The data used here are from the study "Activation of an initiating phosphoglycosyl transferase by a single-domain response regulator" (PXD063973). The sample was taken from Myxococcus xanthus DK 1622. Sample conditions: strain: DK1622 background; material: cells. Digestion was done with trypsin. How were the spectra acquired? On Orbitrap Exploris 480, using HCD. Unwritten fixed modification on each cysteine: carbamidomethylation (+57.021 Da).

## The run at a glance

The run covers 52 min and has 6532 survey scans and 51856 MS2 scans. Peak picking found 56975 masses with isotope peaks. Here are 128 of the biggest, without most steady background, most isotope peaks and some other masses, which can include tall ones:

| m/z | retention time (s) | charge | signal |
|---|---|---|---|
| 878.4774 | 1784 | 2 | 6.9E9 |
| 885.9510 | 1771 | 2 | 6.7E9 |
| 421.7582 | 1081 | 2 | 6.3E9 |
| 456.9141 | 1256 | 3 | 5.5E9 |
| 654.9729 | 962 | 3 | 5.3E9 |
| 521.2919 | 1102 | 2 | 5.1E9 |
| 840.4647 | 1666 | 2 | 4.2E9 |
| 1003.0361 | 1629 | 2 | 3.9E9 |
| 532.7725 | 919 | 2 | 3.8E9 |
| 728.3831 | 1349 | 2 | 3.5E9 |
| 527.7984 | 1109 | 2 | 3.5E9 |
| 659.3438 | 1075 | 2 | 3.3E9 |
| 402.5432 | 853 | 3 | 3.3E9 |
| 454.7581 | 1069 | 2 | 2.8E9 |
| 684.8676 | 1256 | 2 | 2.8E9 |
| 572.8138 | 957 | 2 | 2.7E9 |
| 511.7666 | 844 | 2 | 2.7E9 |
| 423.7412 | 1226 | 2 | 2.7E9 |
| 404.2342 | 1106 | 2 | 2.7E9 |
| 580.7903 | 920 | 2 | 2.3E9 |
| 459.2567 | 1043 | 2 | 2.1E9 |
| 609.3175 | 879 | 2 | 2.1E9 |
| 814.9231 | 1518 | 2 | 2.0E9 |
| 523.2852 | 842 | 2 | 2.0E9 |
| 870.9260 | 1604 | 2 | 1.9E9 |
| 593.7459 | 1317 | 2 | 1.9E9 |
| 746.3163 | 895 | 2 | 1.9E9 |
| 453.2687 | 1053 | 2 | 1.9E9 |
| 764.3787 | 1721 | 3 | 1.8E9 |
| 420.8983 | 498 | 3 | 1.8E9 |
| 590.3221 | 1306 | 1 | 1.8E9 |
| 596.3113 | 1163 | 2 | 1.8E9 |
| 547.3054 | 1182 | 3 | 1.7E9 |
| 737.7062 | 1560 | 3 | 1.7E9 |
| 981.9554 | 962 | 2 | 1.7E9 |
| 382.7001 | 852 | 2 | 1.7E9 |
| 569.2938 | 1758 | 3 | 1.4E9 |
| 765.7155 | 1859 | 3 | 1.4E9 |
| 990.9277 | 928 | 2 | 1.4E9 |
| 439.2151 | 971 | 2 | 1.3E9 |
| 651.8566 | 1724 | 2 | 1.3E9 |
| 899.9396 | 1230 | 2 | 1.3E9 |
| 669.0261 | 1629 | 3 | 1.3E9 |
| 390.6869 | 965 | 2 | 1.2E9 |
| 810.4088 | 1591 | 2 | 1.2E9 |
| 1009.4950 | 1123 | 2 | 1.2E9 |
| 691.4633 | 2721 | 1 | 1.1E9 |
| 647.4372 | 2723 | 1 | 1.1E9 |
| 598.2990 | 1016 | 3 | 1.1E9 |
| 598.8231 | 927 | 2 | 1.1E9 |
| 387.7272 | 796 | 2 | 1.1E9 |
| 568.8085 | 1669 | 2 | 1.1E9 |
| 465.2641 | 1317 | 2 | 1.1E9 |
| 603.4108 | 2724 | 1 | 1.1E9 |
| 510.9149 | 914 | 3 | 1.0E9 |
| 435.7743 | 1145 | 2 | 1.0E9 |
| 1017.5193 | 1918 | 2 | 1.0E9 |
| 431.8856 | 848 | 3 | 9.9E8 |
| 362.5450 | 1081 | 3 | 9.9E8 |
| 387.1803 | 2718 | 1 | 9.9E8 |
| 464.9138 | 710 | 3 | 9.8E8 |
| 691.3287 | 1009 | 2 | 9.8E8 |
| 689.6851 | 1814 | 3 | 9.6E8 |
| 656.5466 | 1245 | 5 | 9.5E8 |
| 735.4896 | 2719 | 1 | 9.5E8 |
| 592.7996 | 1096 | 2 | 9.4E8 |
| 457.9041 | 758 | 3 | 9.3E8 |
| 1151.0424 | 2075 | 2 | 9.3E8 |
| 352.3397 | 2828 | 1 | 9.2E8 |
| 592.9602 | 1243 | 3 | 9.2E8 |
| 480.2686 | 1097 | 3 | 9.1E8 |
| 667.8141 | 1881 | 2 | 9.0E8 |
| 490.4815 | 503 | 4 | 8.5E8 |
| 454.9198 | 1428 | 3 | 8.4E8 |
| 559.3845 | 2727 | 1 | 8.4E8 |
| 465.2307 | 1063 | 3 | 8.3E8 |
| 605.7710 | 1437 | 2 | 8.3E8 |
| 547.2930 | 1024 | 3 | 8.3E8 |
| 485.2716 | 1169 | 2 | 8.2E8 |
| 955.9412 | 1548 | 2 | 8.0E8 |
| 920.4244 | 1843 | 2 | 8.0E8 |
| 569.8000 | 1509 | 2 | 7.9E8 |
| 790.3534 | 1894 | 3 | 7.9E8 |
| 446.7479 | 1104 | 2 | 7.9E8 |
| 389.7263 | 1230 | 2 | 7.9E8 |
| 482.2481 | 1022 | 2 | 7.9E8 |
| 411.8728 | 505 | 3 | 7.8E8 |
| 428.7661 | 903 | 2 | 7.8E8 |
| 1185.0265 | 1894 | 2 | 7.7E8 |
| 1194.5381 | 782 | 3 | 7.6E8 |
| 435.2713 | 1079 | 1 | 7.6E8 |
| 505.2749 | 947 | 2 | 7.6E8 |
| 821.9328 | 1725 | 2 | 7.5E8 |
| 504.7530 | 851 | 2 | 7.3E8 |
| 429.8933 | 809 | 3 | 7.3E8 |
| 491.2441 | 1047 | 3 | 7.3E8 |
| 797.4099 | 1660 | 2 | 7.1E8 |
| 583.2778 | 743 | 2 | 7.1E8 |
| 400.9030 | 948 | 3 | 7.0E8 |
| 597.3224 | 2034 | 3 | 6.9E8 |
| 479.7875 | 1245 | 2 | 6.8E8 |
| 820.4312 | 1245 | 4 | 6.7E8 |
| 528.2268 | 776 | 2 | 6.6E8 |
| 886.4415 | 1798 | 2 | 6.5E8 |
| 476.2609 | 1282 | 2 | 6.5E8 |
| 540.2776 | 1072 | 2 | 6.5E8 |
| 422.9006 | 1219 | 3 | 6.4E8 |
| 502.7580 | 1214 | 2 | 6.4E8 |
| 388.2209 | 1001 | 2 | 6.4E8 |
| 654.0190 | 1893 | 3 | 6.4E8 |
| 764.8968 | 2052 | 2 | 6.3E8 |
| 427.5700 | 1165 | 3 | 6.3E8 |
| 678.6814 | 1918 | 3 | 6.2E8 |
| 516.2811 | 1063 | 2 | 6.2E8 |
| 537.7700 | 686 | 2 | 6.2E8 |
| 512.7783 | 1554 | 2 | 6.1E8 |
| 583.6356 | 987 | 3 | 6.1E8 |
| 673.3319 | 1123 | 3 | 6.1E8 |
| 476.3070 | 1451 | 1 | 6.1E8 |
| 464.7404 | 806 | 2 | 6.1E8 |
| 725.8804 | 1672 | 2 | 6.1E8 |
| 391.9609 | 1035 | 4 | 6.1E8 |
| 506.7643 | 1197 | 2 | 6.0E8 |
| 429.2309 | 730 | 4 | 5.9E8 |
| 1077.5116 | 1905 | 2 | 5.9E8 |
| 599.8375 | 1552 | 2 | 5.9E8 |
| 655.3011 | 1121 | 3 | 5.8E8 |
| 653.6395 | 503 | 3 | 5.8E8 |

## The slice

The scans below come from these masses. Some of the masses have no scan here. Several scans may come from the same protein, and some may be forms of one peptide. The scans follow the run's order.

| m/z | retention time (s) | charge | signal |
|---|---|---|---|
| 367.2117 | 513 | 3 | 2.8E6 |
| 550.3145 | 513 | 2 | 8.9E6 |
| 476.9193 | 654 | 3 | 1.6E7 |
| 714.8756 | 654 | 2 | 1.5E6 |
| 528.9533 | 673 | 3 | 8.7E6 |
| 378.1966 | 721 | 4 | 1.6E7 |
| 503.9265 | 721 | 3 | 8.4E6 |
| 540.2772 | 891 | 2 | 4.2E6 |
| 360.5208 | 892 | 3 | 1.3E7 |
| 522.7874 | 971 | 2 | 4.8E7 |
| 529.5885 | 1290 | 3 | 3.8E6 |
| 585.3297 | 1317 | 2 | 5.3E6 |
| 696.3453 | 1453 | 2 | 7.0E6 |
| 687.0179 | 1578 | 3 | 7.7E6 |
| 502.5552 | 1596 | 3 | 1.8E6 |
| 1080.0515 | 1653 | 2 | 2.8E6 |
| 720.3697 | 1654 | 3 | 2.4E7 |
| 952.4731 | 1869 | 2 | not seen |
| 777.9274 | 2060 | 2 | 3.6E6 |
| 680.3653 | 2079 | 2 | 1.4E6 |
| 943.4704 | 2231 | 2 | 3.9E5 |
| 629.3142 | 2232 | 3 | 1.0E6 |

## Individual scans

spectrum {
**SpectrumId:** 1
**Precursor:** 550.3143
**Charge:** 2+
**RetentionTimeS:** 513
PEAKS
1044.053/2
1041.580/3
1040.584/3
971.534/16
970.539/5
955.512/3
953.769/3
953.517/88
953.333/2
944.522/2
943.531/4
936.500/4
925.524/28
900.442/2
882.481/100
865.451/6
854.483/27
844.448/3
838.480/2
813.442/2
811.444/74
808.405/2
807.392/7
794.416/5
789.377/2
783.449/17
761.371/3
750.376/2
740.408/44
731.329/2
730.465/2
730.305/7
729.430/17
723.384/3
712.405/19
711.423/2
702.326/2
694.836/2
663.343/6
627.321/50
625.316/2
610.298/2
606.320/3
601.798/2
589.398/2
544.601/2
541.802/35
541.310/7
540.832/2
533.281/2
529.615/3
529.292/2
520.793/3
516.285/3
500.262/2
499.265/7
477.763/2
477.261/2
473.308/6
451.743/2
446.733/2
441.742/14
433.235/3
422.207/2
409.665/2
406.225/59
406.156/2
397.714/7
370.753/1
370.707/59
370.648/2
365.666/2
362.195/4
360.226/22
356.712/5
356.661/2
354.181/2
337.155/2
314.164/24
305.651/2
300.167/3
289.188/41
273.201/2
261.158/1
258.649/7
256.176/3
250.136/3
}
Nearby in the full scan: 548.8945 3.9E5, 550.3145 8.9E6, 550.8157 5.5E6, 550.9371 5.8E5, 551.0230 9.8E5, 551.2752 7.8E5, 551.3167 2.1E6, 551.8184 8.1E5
Labelled peaks:
256.176  b2
289.188  y3
305.651  b5-NH3²⁺
314.164  b5²⁺
354.181  b3-NH3
360.226  y4
362.195  b6-NH3²⁺
370.707  b6²⁺
397.714  b7-NH3²⁺
406.225  b7²⁺
433.235  b8-NH3²⁺
441.742  b8²⁺
473.308  y5
477.261  b9²⁺
477.763  b9²⁺ iso1
499.265  b4
541.310  p-H2O²⁺
541.802  p-NH3²⁺
610.298  b5-NH3
627.321  b5
712.405  y7-NH3
723.384  b6-NH3
729.430  y7
740.408  b6
783.449  a7
794.416  b7-NH3
811.444  b7
844.448  y8
854.483  a8
865.451  b8-NH3
882.481  b8
925.524  y9-H2O
936.500  b9-NH3
943.531  y9
953.517  b9
Suggested sequence: RVDQQLAAAK, probability 0.99
Source protein: Response regulator FrzS (frzS, Q1D4U9)

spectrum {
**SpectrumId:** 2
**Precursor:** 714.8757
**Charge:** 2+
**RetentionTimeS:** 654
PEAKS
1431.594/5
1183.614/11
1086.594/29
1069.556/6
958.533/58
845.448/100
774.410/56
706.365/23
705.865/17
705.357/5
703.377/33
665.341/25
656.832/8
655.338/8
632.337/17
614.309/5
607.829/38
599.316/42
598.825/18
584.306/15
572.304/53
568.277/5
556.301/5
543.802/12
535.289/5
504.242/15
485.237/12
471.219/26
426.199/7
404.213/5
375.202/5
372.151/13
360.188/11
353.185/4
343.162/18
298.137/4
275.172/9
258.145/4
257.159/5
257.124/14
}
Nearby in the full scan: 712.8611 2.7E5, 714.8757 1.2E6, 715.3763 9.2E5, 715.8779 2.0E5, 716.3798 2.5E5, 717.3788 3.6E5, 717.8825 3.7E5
Labelled peaks:
257.124  internal-QQ
258.145  internal-KE
343.162  b3
372.151  internal-DQQ
375.202  y3
471.219  b4
485.237  internal-DQQL
504.242  y4
535.289  y10-NH3²⁺
543.802  y10²⁺
584.306  b5
598.825  y11-H2O²⁺
599.316  y11-NH3²⁺
607.829  y11²⁺
632.337  y5
655.338  b6
656.832  y12-NH3²⁺
665.341  y12²⁺
703.377  y6
705.865  p-H2O²⁺
706.365  p-NH3²⁺
774.410  y7
845.448  y8
958.533  y9
1069.556  y10-NH3
1086.594  y10
1183.614  b11
Suggested sequence: VDQQLAAAKEEAR, probability 0.99
Source protein: Response regulator FrzS (frzS, Q1D4U9)

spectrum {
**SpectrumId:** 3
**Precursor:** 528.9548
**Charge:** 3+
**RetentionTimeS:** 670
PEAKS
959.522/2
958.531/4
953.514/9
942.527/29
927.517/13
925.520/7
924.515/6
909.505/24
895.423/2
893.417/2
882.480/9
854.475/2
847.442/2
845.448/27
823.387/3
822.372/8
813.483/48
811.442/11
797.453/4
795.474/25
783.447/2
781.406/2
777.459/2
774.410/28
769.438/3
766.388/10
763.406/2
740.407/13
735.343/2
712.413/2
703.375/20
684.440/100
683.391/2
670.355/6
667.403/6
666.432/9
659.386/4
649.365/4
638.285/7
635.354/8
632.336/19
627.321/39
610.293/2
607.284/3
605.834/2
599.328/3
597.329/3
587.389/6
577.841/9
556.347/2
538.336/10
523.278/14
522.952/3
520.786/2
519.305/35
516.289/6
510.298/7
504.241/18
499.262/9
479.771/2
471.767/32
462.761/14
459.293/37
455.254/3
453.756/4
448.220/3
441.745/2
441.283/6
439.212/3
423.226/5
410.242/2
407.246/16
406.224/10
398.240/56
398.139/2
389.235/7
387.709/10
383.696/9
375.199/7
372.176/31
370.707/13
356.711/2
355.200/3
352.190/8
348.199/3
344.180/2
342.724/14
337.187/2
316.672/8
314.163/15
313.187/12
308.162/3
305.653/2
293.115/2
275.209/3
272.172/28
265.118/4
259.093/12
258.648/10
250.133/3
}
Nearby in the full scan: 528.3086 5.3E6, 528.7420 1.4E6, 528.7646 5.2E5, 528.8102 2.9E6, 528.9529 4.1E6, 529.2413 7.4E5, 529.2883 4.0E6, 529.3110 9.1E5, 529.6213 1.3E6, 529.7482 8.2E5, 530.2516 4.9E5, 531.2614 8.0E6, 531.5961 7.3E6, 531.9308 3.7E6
Relative to scan 2, the neutral mass is about 156.11 Da heavier. The peaks in common include that scan's y3, y4, y5, y6, y7, y8 and y9. Moved by the same mass: scan 2's b3 to 499.262 (b4 here), b4 to 627.321 (b5 here), b5 to 740.407 (b6 here), b6 to 811.442 (b7 here).
Labelled peaks:
250.133  b4²⁺
305.653  b5-NH3²⁺
308.162  y5-NH3²⁺
313.187  internal-QLA
314.163  b5²⁺
316.672  y5²⁺
352.190  y6²⁺
370.707  b6²⁺
375.199  y3
387.709  y7²⁺
406.224  b7²⁺
423.226  y8²⁺
441.745  b8²⁺
479.771  y9²⁺
499.262  b4
504.241  y4
522.952  p-H2O³⁺
523.278  p-NH3³⁺
599.328  a5
605.834  b11²⁺
610.293  b5-NH3
627.321  b5
632.336  y5
670.355  b12²⁺
703.375  y6
712.413  a6
740.407  b6
774.410  y7
783.447  a7
811.442  b7
845.448  y8
882.480  b8
925.520  a9
953.514  b9
958.531  y9
Suggested sequence: RVDQQLAAAKEEAR, probability 0.99
Source protein: Response regulator FrzS (frzS, Q1D4U9)
Probable co-eluting peptide: YASGAGYDPR, 2+, precursor 528.74. Ions: y2 272.172, y5 607.284, y7 735.343, y8 822.372, y9 893.417

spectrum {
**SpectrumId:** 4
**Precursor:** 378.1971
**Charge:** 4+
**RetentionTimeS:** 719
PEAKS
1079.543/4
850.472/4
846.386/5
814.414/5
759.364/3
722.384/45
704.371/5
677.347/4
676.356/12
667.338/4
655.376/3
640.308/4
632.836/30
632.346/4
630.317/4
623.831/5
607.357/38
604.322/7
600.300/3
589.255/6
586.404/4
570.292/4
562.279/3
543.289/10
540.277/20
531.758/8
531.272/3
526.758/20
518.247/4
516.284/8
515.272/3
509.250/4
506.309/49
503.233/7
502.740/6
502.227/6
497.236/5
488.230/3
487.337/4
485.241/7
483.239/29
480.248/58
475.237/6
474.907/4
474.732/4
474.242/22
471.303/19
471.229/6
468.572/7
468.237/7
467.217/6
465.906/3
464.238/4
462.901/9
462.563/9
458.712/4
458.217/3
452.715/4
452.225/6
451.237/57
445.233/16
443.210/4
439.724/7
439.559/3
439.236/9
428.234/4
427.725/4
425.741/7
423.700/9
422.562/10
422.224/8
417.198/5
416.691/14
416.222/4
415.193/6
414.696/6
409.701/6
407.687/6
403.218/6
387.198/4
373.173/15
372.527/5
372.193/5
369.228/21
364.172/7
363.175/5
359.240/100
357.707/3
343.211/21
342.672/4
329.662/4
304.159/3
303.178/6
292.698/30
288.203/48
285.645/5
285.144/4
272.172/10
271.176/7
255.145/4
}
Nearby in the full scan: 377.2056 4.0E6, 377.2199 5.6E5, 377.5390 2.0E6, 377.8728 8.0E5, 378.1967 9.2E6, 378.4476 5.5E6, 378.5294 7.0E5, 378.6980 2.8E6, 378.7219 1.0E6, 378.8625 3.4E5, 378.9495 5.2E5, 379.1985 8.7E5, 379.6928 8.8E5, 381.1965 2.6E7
Labelled peaks:
271.176  y2-NH3
288.203  y2
359.240  y3
387.198  internal-SGKN
403.218  y10³⁺
415.193  internal-GKND
422.224  y11³⁺
422.562  y11³⁺ iso1
425.741  y7²⁺
443.210  b9-H2O²⁺
451.237  y12³⁺
480.248  y13³⁺
502.740  b10²⁺
506.309  y4
531.272  y9-H2O²⁺
531.758  y9-NH3²⁺
540.277  y9²⁺
604.322  y10²⁺
607.357  y5
623.831  y11-H2O²⁺
632.836  y11²⁺
667.338  y12-H2O²⁺
676.356  y12²⁺
704.371  y6-H2O
722.384  y6
850.472  y7
1079.543  y9
Suggested sequence: ASSGKNDKDTFALR, probability 0.99
Source protein: Response regulator FrzS (frzS, Q1D4U9)

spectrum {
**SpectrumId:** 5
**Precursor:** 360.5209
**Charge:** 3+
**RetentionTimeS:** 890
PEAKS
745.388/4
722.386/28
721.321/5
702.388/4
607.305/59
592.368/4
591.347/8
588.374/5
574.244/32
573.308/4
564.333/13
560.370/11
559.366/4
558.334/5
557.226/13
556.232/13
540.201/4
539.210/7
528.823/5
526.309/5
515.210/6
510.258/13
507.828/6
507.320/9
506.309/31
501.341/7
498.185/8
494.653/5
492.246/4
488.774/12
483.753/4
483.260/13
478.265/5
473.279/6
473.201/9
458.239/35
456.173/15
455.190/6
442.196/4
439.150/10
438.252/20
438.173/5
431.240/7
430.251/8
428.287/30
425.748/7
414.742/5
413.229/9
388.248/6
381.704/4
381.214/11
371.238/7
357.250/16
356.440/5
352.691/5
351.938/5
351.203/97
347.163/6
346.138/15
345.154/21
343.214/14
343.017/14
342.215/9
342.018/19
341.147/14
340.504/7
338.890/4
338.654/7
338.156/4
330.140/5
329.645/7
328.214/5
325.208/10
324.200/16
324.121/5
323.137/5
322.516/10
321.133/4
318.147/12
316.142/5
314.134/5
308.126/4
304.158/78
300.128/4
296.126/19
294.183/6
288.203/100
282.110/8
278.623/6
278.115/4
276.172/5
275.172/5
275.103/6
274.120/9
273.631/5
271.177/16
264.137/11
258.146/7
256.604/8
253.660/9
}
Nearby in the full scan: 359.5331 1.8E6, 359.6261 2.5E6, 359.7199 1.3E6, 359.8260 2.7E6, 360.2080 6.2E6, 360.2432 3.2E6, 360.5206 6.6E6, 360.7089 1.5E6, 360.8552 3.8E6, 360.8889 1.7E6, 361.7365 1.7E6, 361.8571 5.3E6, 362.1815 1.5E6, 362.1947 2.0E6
Compared with scan 4, the neutral mass is about 430.22 Da lighter. Recurring here: that scan's y2, y4, y6 and y7²⁺.
Labelled peaks:
253.660  y4²⁺
271.177  y2-NH3
278.623  b5-H2O²⁺
288.203  y2
341.147  b3-NH3
342.215  y3-NH3
352.691  y6-H2O²⁺
425.748  y7²⁺
455.190  b4-H2O
456.173  b4-NH3
473.201  b4
483.260  y8²⁺
492.246  internal-KDTF
506.309  y4
556.232  b5-H2O
557.226  b5-NH3
574.244  b5
721.321  b6
722.386  y6
Suggested sequence: NDKDTFALR, probability 0.99
Source protein: Response regulator FrzS (frzS, Q1D4U9)

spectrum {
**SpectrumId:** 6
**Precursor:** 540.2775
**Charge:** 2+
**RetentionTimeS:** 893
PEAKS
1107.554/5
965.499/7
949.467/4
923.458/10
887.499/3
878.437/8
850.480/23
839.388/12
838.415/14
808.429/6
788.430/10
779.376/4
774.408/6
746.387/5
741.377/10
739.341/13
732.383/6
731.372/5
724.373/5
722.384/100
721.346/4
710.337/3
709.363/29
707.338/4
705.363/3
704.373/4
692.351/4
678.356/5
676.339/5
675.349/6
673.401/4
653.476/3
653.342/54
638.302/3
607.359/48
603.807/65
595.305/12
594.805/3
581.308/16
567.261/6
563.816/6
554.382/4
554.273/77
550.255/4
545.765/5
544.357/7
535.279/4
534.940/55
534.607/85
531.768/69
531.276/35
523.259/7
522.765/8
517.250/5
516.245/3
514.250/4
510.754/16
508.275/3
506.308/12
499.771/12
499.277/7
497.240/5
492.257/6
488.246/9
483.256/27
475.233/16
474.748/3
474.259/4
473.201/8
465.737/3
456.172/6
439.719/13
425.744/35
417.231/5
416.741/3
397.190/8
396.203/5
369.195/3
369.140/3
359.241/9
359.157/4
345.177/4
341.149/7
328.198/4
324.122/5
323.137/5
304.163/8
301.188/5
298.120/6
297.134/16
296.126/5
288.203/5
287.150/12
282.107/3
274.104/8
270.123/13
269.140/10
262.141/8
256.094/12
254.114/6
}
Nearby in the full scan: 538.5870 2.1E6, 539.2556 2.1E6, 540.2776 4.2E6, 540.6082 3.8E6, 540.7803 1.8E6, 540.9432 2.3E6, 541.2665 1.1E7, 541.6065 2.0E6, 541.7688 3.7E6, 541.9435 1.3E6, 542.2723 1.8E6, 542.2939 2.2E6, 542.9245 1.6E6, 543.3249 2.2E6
The same neutral mass as scan 5, in a different charge state and at about the same time. The peaks in common include that scan's b4, y2, y4, y6, y7²⁺ and y8²⁺.
Labelled peaks:
288.203  y2
341.149  b3-NH3
345.177  internal-KDT
359.157  internal-DKD
359.241  y3
416.741  y7-H2O²⁺
417.231  y7-NH3²⁺
425.744  y7²⁺
456.172  b4-NH3
473.201  b4
474.748  y8-NH3²⁺
483.256  y8²⁺
506.308  y4
531.276  p-H2O²⁺
531.768  p-NH3²⁺
607.359  y5
704.373  y6-H2O
705.363  y6-NH3
722.384  y6
850.480  y7
965.499  y8
Suggested sequence: NDKDTFALR, probability 0.99
Source protein: Response regulator FrzS (frzS, Q1D4U9)

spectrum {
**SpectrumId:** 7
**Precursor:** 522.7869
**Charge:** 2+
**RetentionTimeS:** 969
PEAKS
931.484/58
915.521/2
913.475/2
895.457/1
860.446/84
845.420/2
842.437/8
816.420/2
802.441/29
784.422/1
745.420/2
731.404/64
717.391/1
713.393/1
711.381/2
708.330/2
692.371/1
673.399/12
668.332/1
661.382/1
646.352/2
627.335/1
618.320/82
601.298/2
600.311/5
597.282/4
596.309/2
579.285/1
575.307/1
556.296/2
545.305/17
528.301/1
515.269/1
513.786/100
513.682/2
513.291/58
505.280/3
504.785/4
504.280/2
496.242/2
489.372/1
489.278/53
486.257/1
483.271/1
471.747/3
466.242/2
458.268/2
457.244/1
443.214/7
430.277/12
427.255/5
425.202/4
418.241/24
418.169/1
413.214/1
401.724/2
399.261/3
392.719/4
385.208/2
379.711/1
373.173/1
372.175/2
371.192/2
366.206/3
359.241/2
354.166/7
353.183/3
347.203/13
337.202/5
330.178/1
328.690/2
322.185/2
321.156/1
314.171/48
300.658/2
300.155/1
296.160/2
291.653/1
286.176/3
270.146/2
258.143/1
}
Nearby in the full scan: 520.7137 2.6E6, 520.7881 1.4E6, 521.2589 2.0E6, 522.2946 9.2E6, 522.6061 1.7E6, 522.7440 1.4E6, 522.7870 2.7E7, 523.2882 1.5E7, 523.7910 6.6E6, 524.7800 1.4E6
Labelled peaks:
286.176  a3
296.160  b3-H2O
300.658  y6-H2O²⁺
314.171  b3
330.178  y3-NH3
347.203  y3
354.166  internal-ELE-H2O
366.206  y7²⁺
372.175  internal-ELE
373.173  internal-EAAT
385.208  internal-LEAA
399.261  a4
418.241  y4
427.255  b4
443.214  internal-AELE
457.244  y9-H2O²⁺
466.242  y9²⁺
489.278  y5
513.786  p-H2O²⁺
528.301  a5
556.296  b5
600.311  y6-H2O
601.298  y6-NH3
618.320  y6
627.335  b6
713.393  y7-H2O
731.404  y7
842.437  y8-H2O
860.446  y8
913.475  y9-H2O
931.484  y9
Suggested sequence: IAELEAATAR, probability 0.99
Source protein: Response regulator FrzS (frzS, Q1D4U9)

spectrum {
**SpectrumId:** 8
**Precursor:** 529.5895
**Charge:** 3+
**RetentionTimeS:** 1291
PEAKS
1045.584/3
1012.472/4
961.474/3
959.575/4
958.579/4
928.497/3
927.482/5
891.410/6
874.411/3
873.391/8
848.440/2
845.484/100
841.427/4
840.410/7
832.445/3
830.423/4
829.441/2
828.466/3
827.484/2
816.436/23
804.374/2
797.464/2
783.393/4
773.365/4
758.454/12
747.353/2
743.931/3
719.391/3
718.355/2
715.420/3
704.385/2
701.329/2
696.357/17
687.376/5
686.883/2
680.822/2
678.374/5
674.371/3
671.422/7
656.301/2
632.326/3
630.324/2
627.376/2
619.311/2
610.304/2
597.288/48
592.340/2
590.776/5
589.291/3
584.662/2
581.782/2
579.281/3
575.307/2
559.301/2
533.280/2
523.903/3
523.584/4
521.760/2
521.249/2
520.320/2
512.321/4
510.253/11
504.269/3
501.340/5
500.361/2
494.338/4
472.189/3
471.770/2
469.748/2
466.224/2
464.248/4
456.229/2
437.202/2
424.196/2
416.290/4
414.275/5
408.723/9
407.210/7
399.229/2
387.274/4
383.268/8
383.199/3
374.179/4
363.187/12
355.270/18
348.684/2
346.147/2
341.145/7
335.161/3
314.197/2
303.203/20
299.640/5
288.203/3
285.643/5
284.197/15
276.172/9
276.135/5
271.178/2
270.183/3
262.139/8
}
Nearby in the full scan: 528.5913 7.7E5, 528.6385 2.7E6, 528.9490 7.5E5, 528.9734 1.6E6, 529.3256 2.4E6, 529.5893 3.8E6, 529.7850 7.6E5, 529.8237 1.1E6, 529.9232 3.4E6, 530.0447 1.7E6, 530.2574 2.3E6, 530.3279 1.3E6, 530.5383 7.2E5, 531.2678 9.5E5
Labelled peaks:
262.139  y2
276.172  b2
341.145  internal-PAGD
348.684  y6²⁺
363.187  y3
374.179  b7²⁺
383.199  y7-H2O²⁺
407.210  b3
437.202  b9-H2O²⁺
504.269  b4
510.253  y4
523.584  p-H2O³⁺
523.903  p-NH3³⁺
575.307  b5
579.281  y5-H2O
581.782  y12-H2O²⁺
590.776  y12²⁺
597.288  y5
632.326  b6
656.301  y13²⁺
696.357  y6
747.353  b7
783.393  y7
804.374  b8
840.410  y8
873.391  b9-H2O
891.410  b9
1012.472  y10
Suggested sequence: FKMPAGDGSVSFTDK, probability 0.99
Source protein: Glutamate--tRNA ligase (gltX, Q1D8Y1)

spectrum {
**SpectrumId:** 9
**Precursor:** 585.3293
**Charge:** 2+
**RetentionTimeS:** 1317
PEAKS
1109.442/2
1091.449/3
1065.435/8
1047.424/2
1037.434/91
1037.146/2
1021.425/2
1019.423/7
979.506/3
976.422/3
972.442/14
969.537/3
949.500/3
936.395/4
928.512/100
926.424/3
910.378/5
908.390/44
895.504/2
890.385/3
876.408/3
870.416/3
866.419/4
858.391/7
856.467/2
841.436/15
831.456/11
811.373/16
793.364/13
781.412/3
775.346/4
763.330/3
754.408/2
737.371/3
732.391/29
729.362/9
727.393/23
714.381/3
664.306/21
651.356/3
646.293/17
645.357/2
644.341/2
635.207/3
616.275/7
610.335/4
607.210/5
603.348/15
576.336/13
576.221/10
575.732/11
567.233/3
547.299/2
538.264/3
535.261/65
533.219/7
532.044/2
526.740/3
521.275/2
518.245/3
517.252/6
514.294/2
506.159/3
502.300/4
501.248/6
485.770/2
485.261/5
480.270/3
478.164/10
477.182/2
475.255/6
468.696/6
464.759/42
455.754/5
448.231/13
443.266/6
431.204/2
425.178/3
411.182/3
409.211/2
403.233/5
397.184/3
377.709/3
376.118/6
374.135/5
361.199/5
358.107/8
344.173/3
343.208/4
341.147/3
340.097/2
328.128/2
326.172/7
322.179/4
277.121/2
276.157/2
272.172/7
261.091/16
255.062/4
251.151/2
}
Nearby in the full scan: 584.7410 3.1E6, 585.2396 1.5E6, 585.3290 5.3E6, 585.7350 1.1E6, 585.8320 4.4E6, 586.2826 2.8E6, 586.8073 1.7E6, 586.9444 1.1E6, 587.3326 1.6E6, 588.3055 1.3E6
Labelled peaks:
322.179  b3-NH3
326.172  internal-PVE
403.233  y3
455.754  y8-H2O²⁺
464.759  y8²⁺
502.300  y4
603.348  y5
714.381  y6-H2O
732.391  y6
831.456  y7
928.512  y8
Suggested sequence: QLPVETVVER, probability 0.99
Source protein: Glutamate--tRNA ligase (gltX, Q1D8Y1)

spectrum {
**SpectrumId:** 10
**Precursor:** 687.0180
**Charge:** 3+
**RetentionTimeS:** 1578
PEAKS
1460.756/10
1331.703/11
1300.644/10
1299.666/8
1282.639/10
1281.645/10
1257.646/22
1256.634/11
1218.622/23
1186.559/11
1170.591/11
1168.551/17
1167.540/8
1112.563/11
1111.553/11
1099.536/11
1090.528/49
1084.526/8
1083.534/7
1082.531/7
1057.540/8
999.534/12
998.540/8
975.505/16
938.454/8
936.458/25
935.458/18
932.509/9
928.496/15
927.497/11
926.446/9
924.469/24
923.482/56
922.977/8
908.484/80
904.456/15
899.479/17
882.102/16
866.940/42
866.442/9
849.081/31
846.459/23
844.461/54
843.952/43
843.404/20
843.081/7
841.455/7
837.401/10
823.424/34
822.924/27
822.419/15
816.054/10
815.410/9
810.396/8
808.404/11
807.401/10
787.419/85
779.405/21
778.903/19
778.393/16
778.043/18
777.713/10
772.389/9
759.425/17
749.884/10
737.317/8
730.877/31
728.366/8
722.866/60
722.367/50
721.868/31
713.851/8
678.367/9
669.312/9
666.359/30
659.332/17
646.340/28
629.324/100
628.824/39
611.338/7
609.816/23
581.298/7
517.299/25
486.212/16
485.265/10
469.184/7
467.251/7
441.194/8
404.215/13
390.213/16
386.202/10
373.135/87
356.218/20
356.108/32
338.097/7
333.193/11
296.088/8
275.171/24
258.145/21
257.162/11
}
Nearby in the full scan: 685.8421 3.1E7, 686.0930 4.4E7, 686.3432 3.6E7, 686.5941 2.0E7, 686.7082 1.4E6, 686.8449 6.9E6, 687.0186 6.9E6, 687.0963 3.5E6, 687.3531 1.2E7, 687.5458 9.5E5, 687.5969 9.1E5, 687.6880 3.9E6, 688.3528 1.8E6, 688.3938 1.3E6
Labelled peaks:
257.162  y2-H2O
258.145  y2-NH3
275.171  y2
356.108  b3-NH3
356.218  internal-EII
373.135  b3
386.202  y3-H2O
404.215  y3
485.265  b8²⁺
517.299  y4
581.298  b5-H2O
609.816  y10²⁺
646.340  y5
666.359  y11²⁺
721.868  y12-H2O²⁺
722.367  y12-NH3²⁺
722.866  y12-NH3²⁺ iso1
730.877  y12²⁺
759.425  y6
778.903  y13-NH3²⁺
779.405  y13-NH3²⁺ iso1
787.419  y13²⁺
823.424  b7-H2O
843.952  y14²⁺
844.461  y14²⁺ iso1
846.459  y7
899.479  y15-H2O²⁺
908.484  y15²⁺
975.505  y8
1090.528  y9
1218.622  y10
1331.703  y11
1460.756  y12
Suggested sequence: DQEIIELKDESLELEQK, probability 0.99
Source protein: Response regulator FrzS (frzS, Q1D4U9)
Probable co-eluting peptide: VVVNHEEQYSIWPADRENALGWK, 4+, precursor 685.84. Ions: y2 333.193, y3 390.213, b7 807.401, b8 935.458, y11 1256.634

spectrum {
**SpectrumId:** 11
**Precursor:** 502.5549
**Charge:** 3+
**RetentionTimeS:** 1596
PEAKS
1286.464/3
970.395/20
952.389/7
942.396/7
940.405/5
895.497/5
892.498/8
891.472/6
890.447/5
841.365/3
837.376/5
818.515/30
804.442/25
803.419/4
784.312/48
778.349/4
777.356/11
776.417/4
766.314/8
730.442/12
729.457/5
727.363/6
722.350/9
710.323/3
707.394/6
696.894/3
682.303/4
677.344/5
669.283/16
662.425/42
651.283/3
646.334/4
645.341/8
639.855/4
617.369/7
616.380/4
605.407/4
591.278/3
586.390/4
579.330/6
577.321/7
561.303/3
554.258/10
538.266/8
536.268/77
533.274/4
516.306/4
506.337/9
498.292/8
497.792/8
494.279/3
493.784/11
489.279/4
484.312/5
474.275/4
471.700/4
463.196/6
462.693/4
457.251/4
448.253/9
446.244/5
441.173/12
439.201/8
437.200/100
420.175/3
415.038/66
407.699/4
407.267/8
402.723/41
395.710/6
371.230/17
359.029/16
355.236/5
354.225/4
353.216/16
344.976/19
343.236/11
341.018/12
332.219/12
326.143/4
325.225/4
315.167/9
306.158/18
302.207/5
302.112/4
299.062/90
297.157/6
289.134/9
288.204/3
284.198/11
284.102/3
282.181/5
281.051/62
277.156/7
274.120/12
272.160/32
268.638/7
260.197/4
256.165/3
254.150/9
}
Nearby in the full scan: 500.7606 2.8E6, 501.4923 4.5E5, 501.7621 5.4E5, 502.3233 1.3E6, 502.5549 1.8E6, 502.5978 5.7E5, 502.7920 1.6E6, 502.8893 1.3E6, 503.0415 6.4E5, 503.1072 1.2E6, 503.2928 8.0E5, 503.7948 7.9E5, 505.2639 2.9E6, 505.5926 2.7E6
Labelled peaks:
268.638  y4²⁺
289.134  y2-NH3
306.158  y2
326.143  b3
420.175  y3-NH3
437.200  y3
441.173  b4
536.268  y4
554.258  b5
669.283  b6
722.350  y5
784.312  b7
837.376  y6
942.396  a8
970.395  b8
Suggested sequence: THSDLDDWVMMR, probability 0.99
Source protein: Glutamate--tRNA ligase (gltX, Q1D8Y1)

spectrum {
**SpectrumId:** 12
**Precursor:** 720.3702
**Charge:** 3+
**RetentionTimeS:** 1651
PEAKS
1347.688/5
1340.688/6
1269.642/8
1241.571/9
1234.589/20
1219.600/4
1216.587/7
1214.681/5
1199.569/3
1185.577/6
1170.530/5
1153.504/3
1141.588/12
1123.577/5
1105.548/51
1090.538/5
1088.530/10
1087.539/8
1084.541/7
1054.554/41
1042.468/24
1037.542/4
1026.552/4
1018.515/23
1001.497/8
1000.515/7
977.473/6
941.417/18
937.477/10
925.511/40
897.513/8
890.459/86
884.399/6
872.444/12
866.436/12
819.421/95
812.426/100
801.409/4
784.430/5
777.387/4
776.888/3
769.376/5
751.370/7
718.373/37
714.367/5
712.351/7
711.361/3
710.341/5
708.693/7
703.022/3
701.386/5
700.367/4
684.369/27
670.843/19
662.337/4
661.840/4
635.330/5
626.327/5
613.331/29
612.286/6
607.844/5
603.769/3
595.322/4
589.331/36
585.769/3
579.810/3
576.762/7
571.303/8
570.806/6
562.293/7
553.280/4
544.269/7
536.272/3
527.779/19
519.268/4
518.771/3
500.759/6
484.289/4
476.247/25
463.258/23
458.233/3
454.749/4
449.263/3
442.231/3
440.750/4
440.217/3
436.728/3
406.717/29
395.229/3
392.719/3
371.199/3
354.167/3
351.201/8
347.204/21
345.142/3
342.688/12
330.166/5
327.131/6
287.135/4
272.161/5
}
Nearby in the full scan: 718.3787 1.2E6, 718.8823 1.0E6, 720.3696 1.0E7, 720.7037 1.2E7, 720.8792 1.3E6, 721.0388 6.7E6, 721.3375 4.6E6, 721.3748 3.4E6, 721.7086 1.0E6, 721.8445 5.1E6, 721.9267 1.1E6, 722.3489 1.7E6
Labelled peaks:
287.135  internal-SQA
327.131  internal-ESQ-H2O
330.166  internal-LES
342.688  b6²⁺
345.142  internal-ESQ
347.204  y3
406.717  b7²⁺
436.728  y8-H2O²⁺
442.231  internal-LEAQ
454.749  b8-NH3²⁺
458.233  y4-H2O
463.258  b8²⁺
476.247  y4
484.289  b4
500.759  y9-H2O²⁺
518.771  b9-H2O²⁺
519.268  b9-NH3²⁺
527.779  b9²⁺
544.269  y10-H2O²⁺
553.280  y10²⁺
562.293  b10-H2O²⁺
589.331  y5
595.322  b5-H2O
613.331  b5
626.327  b11-H2O²⁺
635.330  b11²⁺
661.840  b12-H2O²⁺
662.337  b12-NH3²⁺
670.843  b12²⁺
684.369  b6
700.367  y6-H2O
714.367  p-H2O³⁺
718.373  y6
776.888  b14-H2O²⁺
777.387  b14-H2O²⁺ iso1
784.430  a7
801.409  y7-H2O
812.426  b7
819.421  y7
872.444  y8-H2O
890.459  y8
897.513  a8
925.511  b8
1000.515  y9-H2O
1001.497  y9-NH3
1018.515  y9
1026.552  a9
1054.554  b9
1087.539  y10-H2O
1088.530  y10-NH3
1105.548  y10
1123.577  b10-H2O
1141.588  b10
1216.587  y11-H2O
1234.589  y11
1269.642  b11
1340.688  b12
1347.688  y12
Suggested sequence: VRDLEAQLESQATELETAR, probability 0.99
Source protein: Response regulator FrzS (frzS, Q1D4U9)
Probable co-eluting peptide: SLAQTGNGWMTFK, 2+, precursor 720.85. Ions: b3 272.161, y3 395.229, y5 712.351, y6 769.376

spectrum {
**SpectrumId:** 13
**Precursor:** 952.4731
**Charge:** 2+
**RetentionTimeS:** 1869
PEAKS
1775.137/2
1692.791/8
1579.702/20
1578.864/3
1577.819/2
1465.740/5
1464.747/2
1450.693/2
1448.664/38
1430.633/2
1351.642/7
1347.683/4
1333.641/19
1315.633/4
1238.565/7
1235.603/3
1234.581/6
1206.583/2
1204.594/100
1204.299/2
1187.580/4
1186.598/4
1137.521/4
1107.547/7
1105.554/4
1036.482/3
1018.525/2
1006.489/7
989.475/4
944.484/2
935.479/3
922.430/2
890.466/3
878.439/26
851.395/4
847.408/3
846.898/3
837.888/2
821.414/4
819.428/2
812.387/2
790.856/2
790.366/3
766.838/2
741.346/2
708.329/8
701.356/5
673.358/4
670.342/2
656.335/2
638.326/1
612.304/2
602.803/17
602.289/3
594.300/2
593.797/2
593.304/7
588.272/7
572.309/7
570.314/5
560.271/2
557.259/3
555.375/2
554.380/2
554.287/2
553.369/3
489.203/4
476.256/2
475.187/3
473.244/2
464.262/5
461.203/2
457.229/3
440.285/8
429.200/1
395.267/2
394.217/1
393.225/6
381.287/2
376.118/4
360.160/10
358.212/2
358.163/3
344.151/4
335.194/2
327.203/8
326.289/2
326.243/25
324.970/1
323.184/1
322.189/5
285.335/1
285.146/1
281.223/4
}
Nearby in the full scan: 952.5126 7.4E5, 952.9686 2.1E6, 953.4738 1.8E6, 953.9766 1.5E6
Compared with scan 12, this peptide measures about 255.16 Da lighter. The peaks in common include that scan's y4, y7, y8, y9, y10, y11 and y12. Shifted by that mass: that scan's b6 to 429.200 (b4 here), b7 to 557.259 (b5 here), b8 to 670.342 (b6 here).
Labelled peaks:
358.163  b3
429.200  b4
476.256  y4
557.259  b5
572.309  y5-NH3
670.342  b6
701.356  y6-NH3
819.428  y7
890.466  y8
1018.525  y9
1105.554  y10
1234.581  y11
1347.683  y12
Suggested sequence: DLEAQLESQATELETAR, probability 0.90
Source protein: Response regulator FrzS (frzS, Q1D4U9)

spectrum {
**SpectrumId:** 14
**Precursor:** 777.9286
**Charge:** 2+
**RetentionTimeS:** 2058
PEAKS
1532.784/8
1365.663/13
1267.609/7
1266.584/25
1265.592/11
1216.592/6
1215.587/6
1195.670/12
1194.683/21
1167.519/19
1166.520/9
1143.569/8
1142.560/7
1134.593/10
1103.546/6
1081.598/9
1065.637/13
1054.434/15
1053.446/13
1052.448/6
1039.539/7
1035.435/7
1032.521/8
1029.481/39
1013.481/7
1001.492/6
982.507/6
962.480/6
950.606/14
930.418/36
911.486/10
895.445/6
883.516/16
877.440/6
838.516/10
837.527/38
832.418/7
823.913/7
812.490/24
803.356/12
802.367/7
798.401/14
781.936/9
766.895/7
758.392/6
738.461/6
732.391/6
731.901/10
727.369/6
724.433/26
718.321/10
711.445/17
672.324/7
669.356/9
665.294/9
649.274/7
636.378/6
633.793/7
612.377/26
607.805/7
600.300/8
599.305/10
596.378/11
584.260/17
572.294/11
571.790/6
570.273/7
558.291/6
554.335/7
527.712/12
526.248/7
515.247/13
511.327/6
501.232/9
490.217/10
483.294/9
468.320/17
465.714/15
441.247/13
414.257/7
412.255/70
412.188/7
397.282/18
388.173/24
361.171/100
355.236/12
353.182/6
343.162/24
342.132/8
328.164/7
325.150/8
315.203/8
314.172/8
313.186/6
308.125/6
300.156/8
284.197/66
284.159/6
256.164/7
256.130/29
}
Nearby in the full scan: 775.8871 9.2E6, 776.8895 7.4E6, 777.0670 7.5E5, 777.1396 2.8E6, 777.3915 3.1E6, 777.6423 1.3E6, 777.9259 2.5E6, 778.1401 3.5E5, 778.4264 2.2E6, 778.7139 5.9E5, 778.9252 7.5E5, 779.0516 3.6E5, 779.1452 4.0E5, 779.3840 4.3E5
Labelled peaks:
256.130  internal-PAS
284.197  b3
313.186  internal-IAQ
328.164  internal-AQQ
342.132  internal-DEP
343.162  y4-H2O
355.236  internal-QLL
361.171  y4
397.282  b4
412.255  internal-VIAQ
441.247  internal-IAQQ
468.320  b5
483.294  internal-QQLL
490.217  y5
596.378  b6
718.321  y7
724.433  b7
837.527  b8
950.606  b9
1065.637  b10
1194.683  b11
Suggested sequence: ALVIAQQLLDEPASS, probability 0.90
Source protein: Response regulator FrzS (frzS, Q1D4U9)

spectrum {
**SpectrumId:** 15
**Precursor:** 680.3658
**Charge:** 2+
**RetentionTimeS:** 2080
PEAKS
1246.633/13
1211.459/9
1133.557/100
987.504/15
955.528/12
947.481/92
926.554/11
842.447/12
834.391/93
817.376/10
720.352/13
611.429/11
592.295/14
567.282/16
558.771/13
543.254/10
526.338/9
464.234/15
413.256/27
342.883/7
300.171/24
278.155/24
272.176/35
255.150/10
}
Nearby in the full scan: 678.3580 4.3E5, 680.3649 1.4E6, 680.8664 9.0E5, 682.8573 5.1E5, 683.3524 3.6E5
Labelled peaks:
272.176  internal-LW-CO
278.155  y2
300.171  internal-LW
413.256  b3
464.234  y3
526.338  b4
558.771  y8-NH3²⁺
567.282  y8²⁺
592.295  y4
720.352  y5
817.376  y6-NH3
834.391  y6
947.481  y7
1133.557  y8
1246.633  y9
Suggested sequence: LLWLNQQWMK, probability 0.99
Source protein: Glutamate--tRNA ligase (gltX, Q1D8Y1)

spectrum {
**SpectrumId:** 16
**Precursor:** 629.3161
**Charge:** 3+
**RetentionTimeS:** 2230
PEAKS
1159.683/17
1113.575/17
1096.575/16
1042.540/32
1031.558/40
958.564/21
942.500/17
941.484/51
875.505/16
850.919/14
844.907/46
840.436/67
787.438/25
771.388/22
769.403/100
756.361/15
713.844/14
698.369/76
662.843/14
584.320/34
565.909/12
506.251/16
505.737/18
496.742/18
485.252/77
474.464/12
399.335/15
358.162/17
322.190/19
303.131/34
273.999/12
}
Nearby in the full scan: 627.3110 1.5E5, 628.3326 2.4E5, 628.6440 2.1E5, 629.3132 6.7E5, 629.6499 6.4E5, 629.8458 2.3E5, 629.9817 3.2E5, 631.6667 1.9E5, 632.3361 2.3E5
Labelled peaks:
303.131  b3
322.190  y2
358.162  internal-LED
485.252  y3
584.320  y4
662.843  y12-NH3²⁺
698.369  y5
769.403  y6
840.436  y7
941.484  y8
1042.540  y9
1113.575  y10
Suggested sequence: SNTLEDIATTAANVYFR, probability 0.99
Source protein: Glutamate--tRNA ligase (gltX, Q1D8Y1)

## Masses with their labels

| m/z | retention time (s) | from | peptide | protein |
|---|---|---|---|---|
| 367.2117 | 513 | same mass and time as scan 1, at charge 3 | RVDQQLAAAK | frzS |
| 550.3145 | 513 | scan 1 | RVDQQLAAAK | frzS |
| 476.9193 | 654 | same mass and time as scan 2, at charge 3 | VDQQLAAAKEEAR | frzS |
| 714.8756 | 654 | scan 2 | VDQQLAAAKEEAR | frzS |
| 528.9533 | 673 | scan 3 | RVDQQLAAAKEEAR | frzS |
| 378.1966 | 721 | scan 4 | ASSGKNDKDTFALR | frzS |
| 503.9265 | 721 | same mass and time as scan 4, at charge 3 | ASSGKNDKDTFALR | frzS |
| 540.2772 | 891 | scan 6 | NDKDTFALR | frzS |
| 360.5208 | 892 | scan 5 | NDKDTFALR | frzS |
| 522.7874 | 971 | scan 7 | IAELEAATAR | frzS |
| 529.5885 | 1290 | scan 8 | FKMPAGDGSVSFTDK | gltX |
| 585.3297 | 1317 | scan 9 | QLPVETVVER | gltX |
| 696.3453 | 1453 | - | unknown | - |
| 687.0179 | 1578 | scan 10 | DQEIIELKDESLELEQK | frzS |
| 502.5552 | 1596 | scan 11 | THSDLDDWVMMR | gltX |
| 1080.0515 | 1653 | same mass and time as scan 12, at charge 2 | VRDLEAQLESQATELETAR | frzS |
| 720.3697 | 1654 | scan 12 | VRDLEAQLESQATELETAR | frzS |
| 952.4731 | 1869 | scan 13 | DLEAQLESQATELETAR | frzS |
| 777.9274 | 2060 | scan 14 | ALVIAQQLLDEPASS | frzS |
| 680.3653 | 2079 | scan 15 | LLWLNQQWMK | gltX |
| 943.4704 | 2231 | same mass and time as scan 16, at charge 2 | SNTLEDIATTAANVYFR | gltX |
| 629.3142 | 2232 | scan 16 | SNTLEDIATTAANVYFR | gltX |

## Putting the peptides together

- Scans 1, 2, 3, 4, 5, 6, 7, 10, 12, 13 and 14: 10 peptides of Response regulator FrzS (frzS, Q1D4U9). These scans cover residues 311-343, 364-380, 411-424, 504-513 and 538-552 of its 562 residues.
- Scans 8, 9, 11, 15 and 16: 5 peptides of Glutamate--tRNA ligase (gltX, Q1D8Y1). These scans cover residues 154-168, 176-187, 317-336 and 365-381 of its 479 residues.